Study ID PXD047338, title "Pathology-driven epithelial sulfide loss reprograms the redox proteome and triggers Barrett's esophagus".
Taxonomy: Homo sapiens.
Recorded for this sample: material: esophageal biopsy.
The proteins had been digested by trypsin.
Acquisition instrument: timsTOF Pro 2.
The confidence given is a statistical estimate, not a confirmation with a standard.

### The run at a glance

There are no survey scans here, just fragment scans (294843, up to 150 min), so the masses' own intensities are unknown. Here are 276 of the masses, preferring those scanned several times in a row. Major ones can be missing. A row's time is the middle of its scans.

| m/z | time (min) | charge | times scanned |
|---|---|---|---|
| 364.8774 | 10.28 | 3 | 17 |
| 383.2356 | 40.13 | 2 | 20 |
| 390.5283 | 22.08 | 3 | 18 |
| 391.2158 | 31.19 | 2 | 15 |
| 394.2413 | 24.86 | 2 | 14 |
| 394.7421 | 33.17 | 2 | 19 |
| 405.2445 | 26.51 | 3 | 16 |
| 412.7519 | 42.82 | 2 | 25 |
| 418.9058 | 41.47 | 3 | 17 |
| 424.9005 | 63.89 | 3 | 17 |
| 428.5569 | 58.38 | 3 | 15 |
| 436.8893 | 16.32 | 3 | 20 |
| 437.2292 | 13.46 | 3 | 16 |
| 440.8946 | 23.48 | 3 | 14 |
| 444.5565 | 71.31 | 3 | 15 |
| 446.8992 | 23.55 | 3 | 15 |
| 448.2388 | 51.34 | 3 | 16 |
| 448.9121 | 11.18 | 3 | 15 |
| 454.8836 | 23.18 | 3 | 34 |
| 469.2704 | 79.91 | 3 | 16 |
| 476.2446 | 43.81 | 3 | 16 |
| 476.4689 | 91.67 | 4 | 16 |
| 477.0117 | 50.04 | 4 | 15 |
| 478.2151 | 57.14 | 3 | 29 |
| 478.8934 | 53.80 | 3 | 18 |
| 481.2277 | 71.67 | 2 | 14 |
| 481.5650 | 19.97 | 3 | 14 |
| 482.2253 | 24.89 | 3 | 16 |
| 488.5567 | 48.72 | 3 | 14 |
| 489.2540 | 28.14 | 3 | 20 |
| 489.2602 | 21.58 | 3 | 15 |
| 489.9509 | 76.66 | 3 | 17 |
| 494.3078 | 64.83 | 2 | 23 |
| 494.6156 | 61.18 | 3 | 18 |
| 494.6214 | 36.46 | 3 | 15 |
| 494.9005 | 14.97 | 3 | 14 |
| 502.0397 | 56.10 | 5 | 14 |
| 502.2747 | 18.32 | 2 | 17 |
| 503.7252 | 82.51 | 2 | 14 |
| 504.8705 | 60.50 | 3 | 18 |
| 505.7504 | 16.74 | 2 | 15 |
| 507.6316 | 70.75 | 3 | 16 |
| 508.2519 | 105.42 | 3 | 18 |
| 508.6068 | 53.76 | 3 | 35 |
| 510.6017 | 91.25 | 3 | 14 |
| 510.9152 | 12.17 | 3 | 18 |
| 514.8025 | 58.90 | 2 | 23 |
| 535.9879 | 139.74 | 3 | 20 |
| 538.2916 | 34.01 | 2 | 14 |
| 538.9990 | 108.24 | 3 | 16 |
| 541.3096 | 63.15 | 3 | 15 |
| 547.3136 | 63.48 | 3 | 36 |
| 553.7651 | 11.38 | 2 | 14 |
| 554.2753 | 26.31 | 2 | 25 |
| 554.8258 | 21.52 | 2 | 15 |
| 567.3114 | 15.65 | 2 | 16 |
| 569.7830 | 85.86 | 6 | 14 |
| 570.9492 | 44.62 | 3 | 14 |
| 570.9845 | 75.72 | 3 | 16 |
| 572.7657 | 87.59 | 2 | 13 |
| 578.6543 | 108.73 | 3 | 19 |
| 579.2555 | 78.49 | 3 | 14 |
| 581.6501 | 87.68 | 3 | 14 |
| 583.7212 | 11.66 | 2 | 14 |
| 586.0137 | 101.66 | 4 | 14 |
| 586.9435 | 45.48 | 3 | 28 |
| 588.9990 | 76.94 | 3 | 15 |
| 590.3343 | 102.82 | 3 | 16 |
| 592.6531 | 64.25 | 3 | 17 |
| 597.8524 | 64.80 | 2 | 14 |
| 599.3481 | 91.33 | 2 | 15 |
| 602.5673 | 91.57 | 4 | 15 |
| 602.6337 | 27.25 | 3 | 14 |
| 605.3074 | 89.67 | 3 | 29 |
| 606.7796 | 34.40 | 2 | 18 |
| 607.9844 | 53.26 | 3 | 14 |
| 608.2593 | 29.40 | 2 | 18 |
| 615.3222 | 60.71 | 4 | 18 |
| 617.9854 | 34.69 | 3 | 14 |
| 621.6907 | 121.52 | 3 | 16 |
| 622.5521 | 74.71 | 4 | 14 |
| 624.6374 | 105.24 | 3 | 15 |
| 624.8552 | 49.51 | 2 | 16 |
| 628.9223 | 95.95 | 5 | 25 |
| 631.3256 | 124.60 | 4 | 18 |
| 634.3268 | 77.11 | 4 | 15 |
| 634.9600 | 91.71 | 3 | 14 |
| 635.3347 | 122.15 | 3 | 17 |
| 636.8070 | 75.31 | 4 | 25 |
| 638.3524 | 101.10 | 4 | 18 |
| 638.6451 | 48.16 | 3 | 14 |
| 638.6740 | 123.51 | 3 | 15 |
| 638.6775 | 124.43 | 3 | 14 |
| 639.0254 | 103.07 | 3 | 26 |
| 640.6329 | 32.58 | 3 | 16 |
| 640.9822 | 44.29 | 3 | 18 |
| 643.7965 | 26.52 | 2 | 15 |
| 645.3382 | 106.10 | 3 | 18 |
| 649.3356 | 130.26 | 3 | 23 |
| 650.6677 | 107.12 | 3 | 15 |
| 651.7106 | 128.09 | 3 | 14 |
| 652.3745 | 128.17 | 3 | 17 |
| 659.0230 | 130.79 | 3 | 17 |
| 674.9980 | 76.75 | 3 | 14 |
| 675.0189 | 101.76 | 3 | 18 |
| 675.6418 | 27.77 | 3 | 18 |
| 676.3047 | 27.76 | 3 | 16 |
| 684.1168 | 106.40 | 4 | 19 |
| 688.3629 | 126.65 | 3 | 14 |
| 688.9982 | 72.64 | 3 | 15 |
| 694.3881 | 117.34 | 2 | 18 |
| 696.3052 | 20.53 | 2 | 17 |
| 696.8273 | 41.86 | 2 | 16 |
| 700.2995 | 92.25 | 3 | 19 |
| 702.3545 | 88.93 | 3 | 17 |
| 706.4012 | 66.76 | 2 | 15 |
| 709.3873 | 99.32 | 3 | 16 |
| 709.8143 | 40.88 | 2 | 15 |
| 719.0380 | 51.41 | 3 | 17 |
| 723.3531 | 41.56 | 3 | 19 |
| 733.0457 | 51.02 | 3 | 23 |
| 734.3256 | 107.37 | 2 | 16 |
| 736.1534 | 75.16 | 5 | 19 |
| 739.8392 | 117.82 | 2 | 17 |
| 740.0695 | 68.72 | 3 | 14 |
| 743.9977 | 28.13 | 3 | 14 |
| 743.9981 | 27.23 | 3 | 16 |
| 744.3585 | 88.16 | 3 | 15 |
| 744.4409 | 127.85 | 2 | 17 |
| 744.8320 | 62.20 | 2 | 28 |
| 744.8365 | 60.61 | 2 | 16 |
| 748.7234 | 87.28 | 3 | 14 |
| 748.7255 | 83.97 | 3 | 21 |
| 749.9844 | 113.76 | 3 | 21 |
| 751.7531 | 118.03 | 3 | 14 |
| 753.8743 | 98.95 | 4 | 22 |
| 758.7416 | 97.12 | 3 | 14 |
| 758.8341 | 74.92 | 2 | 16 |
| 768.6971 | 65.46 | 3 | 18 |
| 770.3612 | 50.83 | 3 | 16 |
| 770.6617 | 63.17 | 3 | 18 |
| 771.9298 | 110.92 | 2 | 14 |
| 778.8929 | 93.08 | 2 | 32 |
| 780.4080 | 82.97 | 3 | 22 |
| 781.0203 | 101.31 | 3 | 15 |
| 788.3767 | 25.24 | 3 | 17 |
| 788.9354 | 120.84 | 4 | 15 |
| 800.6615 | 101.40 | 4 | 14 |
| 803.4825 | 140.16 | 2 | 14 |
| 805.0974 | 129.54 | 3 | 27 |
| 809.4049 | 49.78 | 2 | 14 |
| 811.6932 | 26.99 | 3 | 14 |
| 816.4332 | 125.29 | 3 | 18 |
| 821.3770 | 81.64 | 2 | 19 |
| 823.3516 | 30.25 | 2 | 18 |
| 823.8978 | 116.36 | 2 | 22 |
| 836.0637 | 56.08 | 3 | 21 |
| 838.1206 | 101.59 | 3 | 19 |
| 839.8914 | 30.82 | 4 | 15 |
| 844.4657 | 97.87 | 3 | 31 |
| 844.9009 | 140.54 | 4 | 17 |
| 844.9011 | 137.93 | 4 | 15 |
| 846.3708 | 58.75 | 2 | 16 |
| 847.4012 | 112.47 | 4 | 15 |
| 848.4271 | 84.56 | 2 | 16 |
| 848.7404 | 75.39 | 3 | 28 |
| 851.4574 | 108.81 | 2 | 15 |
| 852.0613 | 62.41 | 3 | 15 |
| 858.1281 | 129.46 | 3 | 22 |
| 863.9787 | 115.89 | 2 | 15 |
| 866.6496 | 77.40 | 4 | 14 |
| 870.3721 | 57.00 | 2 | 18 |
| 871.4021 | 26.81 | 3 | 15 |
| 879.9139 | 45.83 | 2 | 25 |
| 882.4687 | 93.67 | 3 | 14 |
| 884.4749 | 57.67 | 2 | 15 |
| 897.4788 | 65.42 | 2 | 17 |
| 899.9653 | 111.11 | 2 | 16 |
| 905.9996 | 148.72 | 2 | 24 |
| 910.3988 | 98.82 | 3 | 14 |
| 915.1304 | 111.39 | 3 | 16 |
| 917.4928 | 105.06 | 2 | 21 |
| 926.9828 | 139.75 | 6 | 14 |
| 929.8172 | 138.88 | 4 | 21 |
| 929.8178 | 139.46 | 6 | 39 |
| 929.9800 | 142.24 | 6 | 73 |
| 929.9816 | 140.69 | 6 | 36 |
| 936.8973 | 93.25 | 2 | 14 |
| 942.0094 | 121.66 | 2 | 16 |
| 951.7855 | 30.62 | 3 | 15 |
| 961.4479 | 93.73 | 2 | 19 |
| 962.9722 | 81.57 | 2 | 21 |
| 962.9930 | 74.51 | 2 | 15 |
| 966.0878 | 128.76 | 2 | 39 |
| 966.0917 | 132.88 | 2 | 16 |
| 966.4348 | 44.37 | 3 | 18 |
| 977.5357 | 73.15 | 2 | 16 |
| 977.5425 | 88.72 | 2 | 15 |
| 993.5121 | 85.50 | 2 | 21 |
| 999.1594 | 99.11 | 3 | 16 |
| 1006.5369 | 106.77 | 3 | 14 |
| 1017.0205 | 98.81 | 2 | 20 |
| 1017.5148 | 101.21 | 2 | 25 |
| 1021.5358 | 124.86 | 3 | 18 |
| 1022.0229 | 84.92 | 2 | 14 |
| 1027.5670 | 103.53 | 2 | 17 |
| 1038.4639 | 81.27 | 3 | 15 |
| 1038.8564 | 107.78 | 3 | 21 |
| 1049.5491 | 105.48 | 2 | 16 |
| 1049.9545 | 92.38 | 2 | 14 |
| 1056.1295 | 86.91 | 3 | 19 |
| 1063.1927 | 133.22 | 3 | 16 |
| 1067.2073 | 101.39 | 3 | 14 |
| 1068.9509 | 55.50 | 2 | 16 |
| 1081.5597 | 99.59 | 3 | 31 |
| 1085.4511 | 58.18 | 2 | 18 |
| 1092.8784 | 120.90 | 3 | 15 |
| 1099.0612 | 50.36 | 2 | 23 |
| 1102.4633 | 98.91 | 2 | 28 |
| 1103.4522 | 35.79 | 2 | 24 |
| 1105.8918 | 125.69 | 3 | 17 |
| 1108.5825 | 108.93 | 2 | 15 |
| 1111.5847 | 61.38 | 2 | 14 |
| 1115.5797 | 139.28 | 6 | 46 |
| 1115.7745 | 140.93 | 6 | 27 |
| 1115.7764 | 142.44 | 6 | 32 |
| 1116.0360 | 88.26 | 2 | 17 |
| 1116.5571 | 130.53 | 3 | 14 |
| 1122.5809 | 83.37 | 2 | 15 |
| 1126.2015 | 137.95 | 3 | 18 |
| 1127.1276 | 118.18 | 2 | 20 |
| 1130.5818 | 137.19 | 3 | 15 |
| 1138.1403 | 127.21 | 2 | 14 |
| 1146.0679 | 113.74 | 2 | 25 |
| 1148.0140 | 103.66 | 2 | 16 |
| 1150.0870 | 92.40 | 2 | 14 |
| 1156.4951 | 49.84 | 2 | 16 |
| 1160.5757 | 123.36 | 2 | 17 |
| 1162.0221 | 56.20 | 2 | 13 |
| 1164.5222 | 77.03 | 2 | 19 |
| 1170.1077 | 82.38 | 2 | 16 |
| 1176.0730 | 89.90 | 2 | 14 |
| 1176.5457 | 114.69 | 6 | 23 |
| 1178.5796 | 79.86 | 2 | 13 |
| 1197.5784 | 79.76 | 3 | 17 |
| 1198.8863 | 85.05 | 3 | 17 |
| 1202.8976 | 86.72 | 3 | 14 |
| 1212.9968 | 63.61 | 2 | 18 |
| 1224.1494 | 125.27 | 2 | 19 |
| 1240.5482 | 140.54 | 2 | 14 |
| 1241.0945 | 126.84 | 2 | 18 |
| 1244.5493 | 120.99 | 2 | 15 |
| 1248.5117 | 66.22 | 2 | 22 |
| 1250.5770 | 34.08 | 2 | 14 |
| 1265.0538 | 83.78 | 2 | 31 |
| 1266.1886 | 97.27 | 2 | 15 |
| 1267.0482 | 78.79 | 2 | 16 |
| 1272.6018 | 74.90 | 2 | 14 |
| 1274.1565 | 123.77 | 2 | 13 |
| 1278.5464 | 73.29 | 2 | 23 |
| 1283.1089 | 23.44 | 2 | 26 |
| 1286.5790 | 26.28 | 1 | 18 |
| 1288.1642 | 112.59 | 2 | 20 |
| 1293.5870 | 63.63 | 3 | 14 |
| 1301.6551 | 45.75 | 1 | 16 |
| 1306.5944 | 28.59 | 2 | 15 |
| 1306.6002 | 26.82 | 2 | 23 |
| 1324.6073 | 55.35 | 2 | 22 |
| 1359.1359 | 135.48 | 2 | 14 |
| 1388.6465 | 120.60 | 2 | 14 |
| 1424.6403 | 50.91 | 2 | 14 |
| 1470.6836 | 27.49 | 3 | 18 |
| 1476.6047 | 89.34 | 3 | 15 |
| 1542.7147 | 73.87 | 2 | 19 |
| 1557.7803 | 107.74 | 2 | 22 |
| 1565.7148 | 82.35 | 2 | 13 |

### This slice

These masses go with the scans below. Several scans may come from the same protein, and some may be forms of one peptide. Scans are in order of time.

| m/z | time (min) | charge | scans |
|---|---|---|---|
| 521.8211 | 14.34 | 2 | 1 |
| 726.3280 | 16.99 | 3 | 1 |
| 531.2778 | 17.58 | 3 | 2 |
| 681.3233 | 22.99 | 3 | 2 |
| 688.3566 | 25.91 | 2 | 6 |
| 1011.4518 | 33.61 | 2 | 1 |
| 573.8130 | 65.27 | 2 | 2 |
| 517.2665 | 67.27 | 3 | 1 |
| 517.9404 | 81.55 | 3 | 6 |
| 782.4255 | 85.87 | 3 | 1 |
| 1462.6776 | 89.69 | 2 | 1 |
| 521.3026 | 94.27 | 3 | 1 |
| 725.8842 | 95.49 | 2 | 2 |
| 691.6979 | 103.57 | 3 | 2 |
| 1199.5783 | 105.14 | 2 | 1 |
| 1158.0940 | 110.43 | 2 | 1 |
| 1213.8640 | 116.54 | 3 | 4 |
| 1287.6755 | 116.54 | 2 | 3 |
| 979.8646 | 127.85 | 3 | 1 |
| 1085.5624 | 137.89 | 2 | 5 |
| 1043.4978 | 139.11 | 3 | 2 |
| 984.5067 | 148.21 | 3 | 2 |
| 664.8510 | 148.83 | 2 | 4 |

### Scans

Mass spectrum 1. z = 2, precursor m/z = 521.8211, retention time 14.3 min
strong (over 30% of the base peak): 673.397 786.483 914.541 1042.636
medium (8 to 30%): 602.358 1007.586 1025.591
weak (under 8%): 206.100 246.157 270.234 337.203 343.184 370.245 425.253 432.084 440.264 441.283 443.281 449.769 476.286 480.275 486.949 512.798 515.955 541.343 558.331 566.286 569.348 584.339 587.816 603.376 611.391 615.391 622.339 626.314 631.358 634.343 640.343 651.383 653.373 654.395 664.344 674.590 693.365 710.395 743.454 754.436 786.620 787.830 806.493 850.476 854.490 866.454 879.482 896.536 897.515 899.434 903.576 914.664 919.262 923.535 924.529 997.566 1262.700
Plausible peptides:
1) KQLAVNLTR, probability 98%
Peak labels: [(337.203, "y6^2"), (370.245, "b3"), (441.283, "b4"), (602.358, "y5"), (654.395, "b6"), (673.397, "y6"), (786.483, "y7"), (896.536, "y8-H2O"), (897.515, "y8-NH3"), (914.541, "y8"), (1042.636, "precursor")]

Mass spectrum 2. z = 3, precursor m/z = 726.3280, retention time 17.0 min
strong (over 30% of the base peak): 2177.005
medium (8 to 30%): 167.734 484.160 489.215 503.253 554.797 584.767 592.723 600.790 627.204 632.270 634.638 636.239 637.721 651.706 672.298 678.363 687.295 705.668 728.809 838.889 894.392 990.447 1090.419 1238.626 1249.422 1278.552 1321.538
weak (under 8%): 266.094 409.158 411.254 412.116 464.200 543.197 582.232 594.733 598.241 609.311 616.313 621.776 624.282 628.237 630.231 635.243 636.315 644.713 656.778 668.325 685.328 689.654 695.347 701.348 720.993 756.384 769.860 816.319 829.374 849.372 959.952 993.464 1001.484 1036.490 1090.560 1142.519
Plausible peptides: unidentified

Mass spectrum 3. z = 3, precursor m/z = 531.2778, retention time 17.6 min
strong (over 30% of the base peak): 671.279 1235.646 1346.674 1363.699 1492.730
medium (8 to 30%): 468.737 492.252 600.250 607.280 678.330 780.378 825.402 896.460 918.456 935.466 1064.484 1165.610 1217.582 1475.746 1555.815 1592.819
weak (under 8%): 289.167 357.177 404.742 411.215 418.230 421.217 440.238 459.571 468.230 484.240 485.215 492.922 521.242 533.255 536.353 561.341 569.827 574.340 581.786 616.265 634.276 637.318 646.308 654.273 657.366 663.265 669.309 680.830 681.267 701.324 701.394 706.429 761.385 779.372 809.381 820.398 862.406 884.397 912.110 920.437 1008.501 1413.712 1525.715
Plausible peptides:
1) VEQATKPSFESGRR, probability 90%
Peak labels: [(357.177, "b3"), (421.217, "b8^2"), (468.230, "y8^2"), (657.366, "b6"), (820.398, "y7-H2O"), (918.456, "y8-NH3"), (935.466, "y8"), (1235.646, "y11"), (1346.674, "y12-NH3"), (1363.699, "y12"), (1475.746, "y13-NH3"), (1492.730, "y13")]

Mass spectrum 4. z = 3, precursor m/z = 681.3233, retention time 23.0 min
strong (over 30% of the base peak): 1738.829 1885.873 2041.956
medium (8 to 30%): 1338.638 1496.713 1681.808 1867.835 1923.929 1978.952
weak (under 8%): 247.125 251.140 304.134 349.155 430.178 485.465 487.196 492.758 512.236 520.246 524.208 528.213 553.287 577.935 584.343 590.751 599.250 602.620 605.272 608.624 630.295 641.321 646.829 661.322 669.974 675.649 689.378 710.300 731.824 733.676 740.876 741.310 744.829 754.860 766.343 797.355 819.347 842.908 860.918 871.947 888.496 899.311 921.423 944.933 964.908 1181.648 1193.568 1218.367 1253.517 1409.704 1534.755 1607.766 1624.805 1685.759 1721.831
Plausible peptides:
1) GVM[+15.9949]GGQSAGPQHTEAETIQK, probability 90%
Peak labels: [(304.134, "b3"), (520.246, "y9-NH3^2"), (528.213, "b6-H2O"), (641.321, "y11^2"), (661.322, "y12-NH3^2"), (675.649, "precursor-NH3^3"), (689.378, "y6"), (819.347, "b17-NH3^2"), (860.918, "y17-H2O^2"), (1409.704, "y13"), (1496.713, "y14"), (1607.766, "y15-NH3"), (1624.805, "y15"), (1681.808, "y16"), (1721.831, "y17-NH3"), (1738.829, "y17"), (1867.835, "y18-H2O"), (1885.873, "y18"), (2041.956, "precursor")]

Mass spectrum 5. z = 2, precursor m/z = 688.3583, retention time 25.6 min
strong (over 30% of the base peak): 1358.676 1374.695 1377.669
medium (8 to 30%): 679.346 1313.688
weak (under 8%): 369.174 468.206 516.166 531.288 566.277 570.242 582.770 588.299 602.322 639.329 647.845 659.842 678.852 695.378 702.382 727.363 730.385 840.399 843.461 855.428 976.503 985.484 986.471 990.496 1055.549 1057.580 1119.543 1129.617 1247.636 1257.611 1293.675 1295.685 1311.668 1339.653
Plausible peptides:
1) QKEM[+15.9949]LQAQLDR, probability 90%
Peak labels: [(369.174, "b3-NH3"), (531.288, "y4"), (602.322, "y5"), (679.346, "precursor-H2O^2"), (730.385, "y6"), (843.461, "y7"), (990.496, "y8"), (1055.549, "y9-CH4SO"), (1119.543, "y9"), (1247.636, "y10")]

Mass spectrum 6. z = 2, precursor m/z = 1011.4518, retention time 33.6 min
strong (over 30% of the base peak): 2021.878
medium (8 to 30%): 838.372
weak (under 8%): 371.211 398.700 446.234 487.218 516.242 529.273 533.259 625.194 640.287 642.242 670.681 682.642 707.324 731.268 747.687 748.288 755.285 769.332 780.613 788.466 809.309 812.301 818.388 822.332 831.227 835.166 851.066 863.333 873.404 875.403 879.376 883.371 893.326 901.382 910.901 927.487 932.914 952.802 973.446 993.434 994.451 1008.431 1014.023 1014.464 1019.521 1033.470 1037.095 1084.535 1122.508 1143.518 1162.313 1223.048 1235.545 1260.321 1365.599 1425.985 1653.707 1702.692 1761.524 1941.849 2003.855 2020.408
Plausible peptides:
1) IQEDATENIEGDSSSPSSR, probability 90%
Peak labels: [(446.234, "y4"), (516.242, "y5-NH3"), (533.259, "y5"), (640.287, "b6-H2O"), (707.324, "y7"), (769.332, "b7-H2O"), (879.376, "y9"), (883.371, "b8-H2O"), (901.382, "b8"), (1008.431, "y10"), (1014.464, "b9"), (1143.518, "b10"), (1235.545, "y12"), (2021.878, "precursor")]

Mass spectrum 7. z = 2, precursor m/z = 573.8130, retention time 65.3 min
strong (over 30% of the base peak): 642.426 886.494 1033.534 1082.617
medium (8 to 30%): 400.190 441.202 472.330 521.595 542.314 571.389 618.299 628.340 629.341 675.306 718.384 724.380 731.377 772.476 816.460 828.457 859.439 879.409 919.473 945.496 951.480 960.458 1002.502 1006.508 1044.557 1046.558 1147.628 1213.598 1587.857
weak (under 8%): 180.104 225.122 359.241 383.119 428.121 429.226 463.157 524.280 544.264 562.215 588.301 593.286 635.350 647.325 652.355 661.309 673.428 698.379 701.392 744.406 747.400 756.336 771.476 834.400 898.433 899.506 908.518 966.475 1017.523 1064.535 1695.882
Plausible peptides:
1) LM[+15.9949]DEAVLALR, probability 99%
Peak labels: [(359.241, "y3"), (441.202, "b4-CH4SO"), (472.330, "y4"), (571.389, "y5"), (642.426, "y6"), (675.306, "b6"), (771.476, "y7"), (859.439, "b8"), (886.494, "y8"), (1033.534, "y9")]

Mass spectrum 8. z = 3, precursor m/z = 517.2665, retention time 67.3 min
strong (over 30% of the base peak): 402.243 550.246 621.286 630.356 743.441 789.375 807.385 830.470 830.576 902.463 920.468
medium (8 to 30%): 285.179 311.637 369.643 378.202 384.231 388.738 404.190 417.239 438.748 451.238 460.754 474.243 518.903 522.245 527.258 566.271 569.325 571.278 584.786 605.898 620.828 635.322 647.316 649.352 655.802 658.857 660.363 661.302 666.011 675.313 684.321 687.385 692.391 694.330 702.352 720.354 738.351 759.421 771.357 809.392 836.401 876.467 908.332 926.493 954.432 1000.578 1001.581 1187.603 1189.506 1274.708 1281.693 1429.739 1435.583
Plausible peptides: unknown

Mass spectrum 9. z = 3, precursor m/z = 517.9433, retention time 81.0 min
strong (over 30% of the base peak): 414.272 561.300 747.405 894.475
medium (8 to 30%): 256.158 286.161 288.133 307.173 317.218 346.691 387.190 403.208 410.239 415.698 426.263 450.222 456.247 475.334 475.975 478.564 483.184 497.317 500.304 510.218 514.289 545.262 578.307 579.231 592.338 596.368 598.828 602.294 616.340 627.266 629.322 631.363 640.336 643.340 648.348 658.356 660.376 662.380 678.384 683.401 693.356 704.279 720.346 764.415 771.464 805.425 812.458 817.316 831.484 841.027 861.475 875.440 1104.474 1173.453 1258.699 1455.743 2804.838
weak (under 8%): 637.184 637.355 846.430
Plausible peptides:
1) WKETLFSVM[+15.9949]PGLK, probability 99%
Peak labels: [(317.218, "y3"), (414.272, "y4"), (561.300, "y5"), (640.336, "b5-H2O"), (643.340, "y6-NH3"), (658.356, "b5"), (660.376, "y6"), (747.405, "y7"), (805.425, "b6"), (875.440, "b7-NH3"), (894.475, "y8")]

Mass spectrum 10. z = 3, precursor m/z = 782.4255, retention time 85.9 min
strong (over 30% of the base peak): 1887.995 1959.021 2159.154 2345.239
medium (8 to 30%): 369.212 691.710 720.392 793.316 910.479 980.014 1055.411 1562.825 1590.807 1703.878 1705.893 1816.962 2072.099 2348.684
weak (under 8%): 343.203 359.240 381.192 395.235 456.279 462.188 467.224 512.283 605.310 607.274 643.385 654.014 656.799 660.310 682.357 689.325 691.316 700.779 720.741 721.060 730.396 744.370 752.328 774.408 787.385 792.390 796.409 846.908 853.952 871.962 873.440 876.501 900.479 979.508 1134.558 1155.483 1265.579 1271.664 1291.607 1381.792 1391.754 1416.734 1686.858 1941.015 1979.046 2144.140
Plausible peptides:
1) SVSIAALLDVNKEESNKELASK, probability 90%
Peak labels: [(369.212, "b4-H2O"), (720.392, "y20^3"), (787.385, "y14-NH3^2"), (900.479, "y16-NH3^2"), (980.014, "y18^2"), (1134.558, "y10"), (1590.807, "y14"), (1686.858, "y15-NH3"), (1703.878, "y15"), (1816.962, "y16"), (1887.995, "y17"), (1941.015, "y18-H2O"), (1959.021, "y18"), (2072.099, "y19"), (2159.154, "y20"), (2345.239, "precursor")]

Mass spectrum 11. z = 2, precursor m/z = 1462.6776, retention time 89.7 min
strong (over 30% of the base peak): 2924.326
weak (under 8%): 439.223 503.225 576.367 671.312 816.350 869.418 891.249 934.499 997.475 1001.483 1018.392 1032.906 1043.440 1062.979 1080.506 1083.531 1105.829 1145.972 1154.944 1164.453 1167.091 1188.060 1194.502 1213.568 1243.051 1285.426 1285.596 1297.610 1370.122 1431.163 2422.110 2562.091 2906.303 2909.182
Plausible peptides:
1) M[+15.9949]GQAVPAPTGAPPGGQPDYSAAWAEYYR, probability 60%
Peak labels: [(503.225, "b5"), (671.312, "b7"), (869.418, "b9"), (997.475, "b11"), (2422.110, "y23"), (2924.326, "precursor")]

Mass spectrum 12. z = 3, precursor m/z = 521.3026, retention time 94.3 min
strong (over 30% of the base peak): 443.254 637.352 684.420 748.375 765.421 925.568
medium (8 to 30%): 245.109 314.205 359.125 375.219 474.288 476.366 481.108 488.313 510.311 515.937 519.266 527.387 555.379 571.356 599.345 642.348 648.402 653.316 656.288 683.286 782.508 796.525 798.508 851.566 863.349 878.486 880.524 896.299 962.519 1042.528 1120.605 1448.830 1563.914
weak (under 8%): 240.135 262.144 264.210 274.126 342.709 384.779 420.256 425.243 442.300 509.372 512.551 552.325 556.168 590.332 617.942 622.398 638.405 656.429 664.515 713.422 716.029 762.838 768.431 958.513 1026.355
Plausible peptides:
1) LKTVLELQYVLDK, probability 90%
Peak labels: [(245.109, "y2-NH3"), (262.144, "y2"), (314.205, "int TVL"), (342.709, "b6^2"), (375.219, "y3"), (442.300, "b4"), (474.288, "y4"), (527.387, "a5"), (555.379, "b5"), (637.352, "y5"), (656.429, "a6"), (684.420, "b6"), (748.375, "y6-NH3"), (765.421, "y6"), (878.486, "y7"), (925.568, "b8"), (1120.605, "y9"), (1448.830, "y12")]

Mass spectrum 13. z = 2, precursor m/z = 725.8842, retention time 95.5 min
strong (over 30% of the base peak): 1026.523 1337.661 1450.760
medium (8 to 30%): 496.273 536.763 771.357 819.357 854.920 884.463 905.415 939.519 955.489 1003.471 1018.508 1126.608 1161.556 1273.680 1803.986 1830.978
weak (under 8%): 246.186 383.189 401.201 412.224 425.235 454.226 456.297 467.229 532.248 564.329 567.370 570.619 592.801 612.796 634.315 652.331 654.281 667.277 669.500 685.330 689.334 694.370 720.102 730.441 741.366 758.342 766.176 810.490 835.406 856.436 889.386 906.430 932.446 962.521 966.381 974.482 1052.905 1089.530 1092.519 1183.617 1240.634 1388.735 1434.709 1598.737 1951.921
Plausible peptides:
1) IPDVAALSM[+15.9949]GFSVK, probability 99%
Peak labels: [(246.186, "y2"), (383.189, "int PDVA"), (425.235, "b4"), (454.226, "int PDVAA"), (496.273, "b5"), (771.357, "y7"), (884.463, "y8"), (955.489, "y9"), (962.521, "y10-CH4SO"), (1026.523, "y10"), (1240.634, "y12"), (1337.661, "y13"), (1450.760, "precursor")]

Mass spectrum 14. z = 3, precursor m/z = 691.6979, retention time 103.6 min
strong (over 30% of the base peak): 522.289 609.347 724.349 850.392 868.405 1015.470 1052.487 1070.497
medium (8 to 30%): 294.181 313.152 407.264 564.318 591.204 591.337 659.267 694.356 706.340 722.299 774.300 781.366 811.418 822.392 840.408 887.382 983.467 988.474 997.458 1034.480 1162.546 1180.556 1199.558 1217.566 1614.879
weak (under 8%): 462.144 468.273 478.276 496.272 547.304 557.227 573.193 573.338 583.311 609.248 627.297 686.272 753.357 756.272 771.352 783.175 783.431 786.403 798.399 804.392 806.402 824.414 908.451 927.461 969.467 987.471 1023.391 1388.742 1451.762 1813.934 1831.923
Plausible peptides: unassigned

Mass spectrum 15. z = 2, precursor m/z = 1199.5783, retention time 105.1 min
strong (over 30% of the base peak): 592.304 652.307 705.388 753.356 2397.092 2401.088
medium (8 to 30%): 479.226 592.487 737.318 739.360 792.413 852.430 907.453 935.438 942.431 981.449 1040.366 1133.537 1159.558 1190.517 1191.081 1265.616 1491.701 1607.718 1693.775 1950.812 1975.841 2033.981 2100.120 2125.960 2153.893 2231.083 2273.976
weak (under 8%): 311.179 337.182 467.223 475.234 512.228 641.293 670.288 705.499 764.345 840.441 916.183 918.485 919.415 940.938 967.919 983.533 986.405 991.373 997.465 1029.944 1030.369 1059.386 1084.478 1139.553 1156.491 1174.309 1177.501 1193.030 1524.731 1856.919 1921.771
Plausible peptides:
1) [-17.0265]-QGPVNLLSDPEQGVEVTGQYER, probability 99%
Peak labels: [(467.223, "y3"), (479.226, "b5"), (592.304, "b6"), (652.307, "y5"), (705.388, "b7"), (753.356, "y6"), (792.413, "b8"), (852.430, "y7"), (907.453, "b9"), (981.449, "y8"), (1133.537, "b11"), (1191.081, "precursor-NH3^2"), (1265.616, "y11"), (1491.701, "y13"), (1693.775, "y15"), (2033.981, "y18")]

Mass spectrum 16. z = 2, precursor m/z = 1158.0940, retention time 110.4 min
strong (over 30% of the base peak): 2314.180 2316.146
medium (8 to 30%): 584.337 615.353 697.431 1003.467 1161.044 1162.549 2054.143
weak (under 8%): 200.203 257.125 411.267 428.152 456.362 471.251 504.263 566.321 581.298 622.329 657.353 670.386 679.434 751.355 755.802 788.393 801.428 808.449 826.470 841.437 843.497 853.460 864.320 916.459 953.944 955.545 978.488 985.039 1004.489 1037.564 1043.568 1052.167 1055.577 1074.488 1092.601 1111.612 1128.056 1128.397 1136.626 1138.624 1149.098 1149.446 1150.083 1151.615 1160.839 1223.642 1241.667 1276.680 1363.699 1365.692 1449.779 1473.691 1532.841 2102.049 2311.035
Plausible peptides:
1) TIQQLLEQTVSASDADQQALR, probability 99%
Peak labels: [(471.251, "b4"), (566.321, "b5-H2O"), (584.337, "b5"), (615.353, "y5"), (697.431, "b6"), (801.428, "y7"), (808.449, "b7-H2O"), (826.470, "b7"), (916.459, "y8"), (978.488, "y18-NH3^2"), (1003.467, "y9"), (1037.564, "b9-H2O"), (1055.577, "b9"), (1136.626, "b10-H2O"), (1149.098, "precursor-H2O^2"), (1223.642, "b11-H2O"), (1241.667, "b11")]

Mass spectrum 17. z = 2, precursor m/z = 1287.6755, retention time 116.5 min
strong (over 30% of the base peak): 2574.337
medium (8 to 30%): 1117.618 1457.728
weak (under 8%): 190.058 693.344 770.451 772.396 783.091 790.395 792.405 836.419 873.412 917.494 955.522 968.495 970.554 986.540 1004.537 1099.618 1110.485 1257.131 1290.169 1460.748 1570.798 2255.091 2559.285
Plausible peptides:
1) FTGGVQTVTLIPGDGIGPEISAAVM[+15.9949]K, probability 30%
2) FTGGVQTVTLIP[+15.9949]GDGIGPEISAAVMK, probability 25%
Positional isomers that this scan does not fully resolve.
Peak labels under the best match: [(772.396, "b8-H2O"), (790.395, "b8"), (986.540, "b10-H2O"), (1004.537, "b10"), (1099.618, "b11-H2O"), (1117.618, "b11"), (1457.728, "y15"), (1570.798, "y16"), (2574.337, "precursor")]

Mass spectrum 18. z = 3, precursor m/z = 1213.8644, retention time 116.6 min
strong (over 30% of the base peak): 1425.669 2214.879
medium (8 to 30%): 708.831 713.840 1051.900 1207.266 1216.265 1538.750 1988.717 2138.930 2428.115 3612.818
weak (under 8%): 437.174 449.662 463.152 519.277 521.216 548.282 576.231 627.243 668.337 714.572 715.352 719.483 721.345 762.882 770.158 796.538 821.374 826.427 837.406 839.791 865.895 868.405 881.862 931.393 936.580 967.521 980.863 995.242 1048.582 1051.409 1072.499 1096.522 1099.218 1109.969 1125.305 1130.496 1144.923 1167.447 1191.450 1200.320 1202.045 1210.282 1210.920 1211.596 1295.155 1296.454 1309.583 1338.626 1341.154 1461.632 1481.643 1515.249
Plausible peptides:
1) ALM[+15.9949]DEEDM[+15.9949]DDVVDADEYLIPQQGFFSSPSTSR, probability 90%
Peak labels: [(519.277, "int EYLI"), (576.231, "b5"), (721.345, "y7"), (826.427, "y15^2"), (868.405, "y8"), (1072.499, "y10"), (1296.454, "b11"), (1425.669, "y13"), (1538.750, "y14"), (1988.717, "b17"), (2214.879, "b19")]

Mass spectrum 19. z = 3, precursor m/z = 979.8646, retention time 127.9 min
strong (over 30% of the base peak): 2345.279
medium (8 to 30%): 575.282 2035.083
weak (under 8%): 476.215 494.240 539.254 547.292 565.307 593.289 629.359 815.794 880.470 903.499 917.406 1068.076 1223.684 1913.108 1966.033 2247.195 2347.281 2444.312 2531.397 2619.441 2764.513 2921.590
Plausible peptides:
1) IGGNEGIDVPIPRFAVGIVIGRNGEM[+15.9949]IK, probability 60%
Peak labels: [(575.282, "y5-H2O"), (593.289, "y5"), (903.499, "b18^2"), (2345.279, "b23"), (2531.397, "b25")]

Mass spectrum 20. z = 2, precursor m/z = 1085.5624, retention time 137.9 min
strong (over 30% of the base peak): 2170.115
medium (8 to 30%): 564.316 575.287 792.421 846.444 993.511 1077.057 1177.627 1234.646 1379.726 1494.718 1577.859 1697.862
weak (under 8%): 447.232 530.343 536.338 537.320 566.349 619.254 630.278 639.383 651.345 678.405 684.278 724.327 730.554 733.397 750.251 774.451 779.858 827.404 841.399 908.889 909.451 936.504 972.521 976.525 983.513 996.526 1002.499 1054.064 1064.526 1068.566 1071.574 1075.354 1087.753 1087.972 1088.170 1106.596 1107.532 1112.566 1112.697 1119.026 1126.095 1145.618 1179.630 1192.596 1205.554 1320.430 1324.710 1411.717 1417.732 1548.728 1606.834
Plausible peptides:
1) FGFIVIDGSGALFGTLQGNTR, probability 99%
Peak labels: [(447.232, "y4"), (564.316, "b5"), (575.287, "y5"), (792.421, "b7"), (846.444, "y8"), (983.513, "y19^2"), (993.511, "b10"), (1064.526, "b11"), (1077.057, "precursor-NH3^2"), (1106.596, "y10"), (1177.627, "b12"), (1234.646, "y12"), (1324.710, "b13"), (1577.859, "b16-H2O"), (1606.834, "y16")]

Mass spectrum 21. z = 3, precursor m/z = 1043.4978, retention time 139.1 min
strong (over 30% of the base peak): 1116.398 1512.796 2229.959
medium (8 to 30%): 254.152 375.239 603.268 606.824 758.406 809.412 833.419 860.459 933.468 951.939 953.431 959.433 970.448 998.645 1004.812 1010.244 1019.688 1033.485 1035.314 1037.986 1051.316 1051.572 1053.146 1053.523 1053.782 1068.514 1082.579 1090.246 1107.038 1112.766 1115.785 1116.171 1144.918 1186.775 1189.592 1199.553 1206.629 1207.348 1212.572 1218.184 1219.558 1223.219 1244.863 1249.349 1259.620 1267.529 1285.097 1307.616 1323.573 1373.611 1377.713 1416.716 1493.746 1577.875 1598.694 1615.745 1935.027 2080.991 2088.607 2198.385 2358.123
Plausible peptides:
1) ANPVFDYQLYFQEPGVAEAELEQN[+0.9840]LSR, probability 30%
Peak labels: [(375.239, "y3"), (860.459, "y7"), (1189.592, "y10"), (1416.716, "y13"), (1598.694, "b13-NH3"), (1615.745, "b13"), (2080.991, "y18")]

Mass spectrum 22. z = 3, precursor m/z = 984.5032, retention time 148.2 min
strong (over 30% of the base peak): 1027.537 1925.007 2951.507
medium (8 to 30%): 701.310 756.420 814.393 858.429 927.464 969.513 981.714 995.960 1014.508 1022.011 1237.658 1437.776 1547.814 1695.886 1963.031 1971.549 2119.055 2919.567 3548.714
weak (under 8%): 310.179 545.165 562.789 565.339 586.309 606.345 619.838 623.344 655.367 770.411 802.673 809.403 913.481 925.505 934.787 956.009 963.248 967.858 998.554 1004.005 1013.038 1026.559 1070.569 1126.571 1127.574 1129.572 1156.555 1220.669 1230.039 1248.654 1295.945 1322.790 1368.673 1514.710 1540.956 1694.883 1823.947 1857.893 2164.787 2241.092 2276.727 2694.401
Plausible peptides:
1) TDLKQGLN[+0.9840]GVPILSEEELSLLDEFYK, probability 85%
Peak labels: [(310.179, "y2"), (562.789, "b11^2"), (586.309, "b5"), (701.310, "y5"), (756.420, "b7"), (814.393, "y6"), (927.464, "y7"), (969.513, "b18^2"), (1004.005, "b19-H2O^2"), (1013.038, "b19^2"), (1014.508, "y8"), (1027.537, "b10"), (1127.574, "y9"), (1220.669, "b12-NH3"), (1237.658, "b12"), (1368.673, "y11-NH3"), (1437.776, "b14"), (1514.710, "y12"), (1695.886, "b16"), (1925.007, "y16"), (2951.507, "precursor")]

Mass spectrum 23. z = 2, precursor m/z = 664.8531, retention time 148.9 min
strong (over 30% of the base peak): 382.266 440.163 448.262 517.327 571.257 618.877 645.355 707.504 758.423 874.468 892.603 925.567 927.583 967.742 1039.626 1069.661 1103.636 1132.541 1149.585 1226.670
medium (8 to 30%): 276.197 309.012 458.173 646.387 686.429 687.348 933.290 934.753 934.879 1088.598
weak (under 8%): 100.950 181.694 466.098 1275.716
Plausible peptides:
1) NDANRLQDAIAK, probability 35%
Peak labels: [(571.257, "b5"), (645.355, "y6")]

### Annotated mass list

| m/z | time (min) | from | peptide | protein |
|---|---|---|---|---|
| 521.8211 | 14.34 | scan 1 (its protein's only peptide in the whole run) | KQLAVNLTR | METTL25B (rests on one peptide) |
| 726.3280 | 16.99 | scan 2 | not assigned | - |
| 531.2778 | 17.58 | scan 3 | VEQATKPSFESGRR | RBMX |
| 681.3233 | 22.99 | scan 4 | GVM[+15.9949]GGQSAGPQHTEAETIQK | USO1 |
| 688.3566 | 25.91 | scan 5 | QKEM[+15.9949]LQAQLDR | GCN1 |
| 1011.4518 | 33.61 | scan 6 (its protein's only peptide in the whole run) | IQEDATENIEGDSSSPSSR | ATP6V0A4 (rests on one peptide) |
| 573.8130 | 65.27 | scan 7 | LM[+15.9949]DEAVLALR | GCN1 |
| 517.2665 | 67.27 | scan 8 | not assigned | - |
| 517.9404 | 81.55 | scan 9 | WKETLFSVM[+15.9949]PGLK | ITIH4 |
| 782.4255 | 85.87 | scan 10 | SVSIAALLDVNKEESNKELASK | FAM83B |
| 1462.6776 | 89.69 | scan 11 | M[+15.9949]GQAVPAPTGAPPGGQPDYSAAWAEYYR (uncertain) | FUBP1, if the peptide is right |
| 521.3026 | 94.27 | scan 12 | LKTVLELQYVLDK | CAPRIN1 |
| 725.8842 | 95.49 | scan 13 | IPDVAALSM[+15.9949]GFSVK | ATP6AP2 |
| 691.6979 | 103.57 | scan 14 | not assigned | - |
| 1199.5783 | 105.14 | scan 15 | [-17.0265]-QGPVNLLSDPEQGVEVTGQYER | ITIH4 |
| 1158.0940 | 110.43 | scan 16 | TIQQLLEQTVSASDADQQALR | ITIH4 |
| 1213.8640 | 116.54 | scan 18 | ALM[+15.9949]DEEDM[+15.9949]DDVVDADEYLIPQQGFFSSPSTSR | EGFR |
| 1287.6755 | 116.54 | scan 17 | FTGGVQTVTLIPGDGIGPEISAAVM[+15.9949]K (only a guess) | IDH3A, if the peptide is right |
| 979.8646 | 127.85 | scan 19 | IGGNEGIDVPIPRFAVGIVIGRNGEM[+15.9949]IK (uncertain) | FUBP1, if the peptide is right |
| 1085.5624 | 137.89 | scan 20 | FGFIVIDGSGALFGTLQGNTR | ETF1 |
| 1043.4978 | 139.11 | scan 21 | ANPVFDYQLYFQEPGVAEAELEQN[+0.9840]LSR (only a guess) | EPHX2, if the peptide is right |
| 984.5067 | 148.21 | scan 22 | TDLKQGLN[+0.9840]GVPILSEEELSLLDEFYK | CAPRIN1 |
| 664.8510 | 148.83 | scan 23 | NDANRLQDAIAK (only a guess) | SPECC1L, if the peptide is right |

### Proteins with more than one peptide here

- Scans 5 and 7: 2 peptides of Stalled ribosome sensor GCN1 (GCN1, Q92616). These scans cover residues 314-323 and 830-840 of its 2671 residues.
- Scans 9, 15 and 16: 3 peptides of Inter-alpha-trypsin inhibitor heavy chain H4 (ITIH4, Q14624). These scans cover residues 552-572, 754-775 and 814-826 of its 930 residues.
- Scans 12 and 22: 2 peptides of Caprin-1 (CAPRIN1, Q14444). These scans cover residues 146-158 and 166-191 of its 709 residues.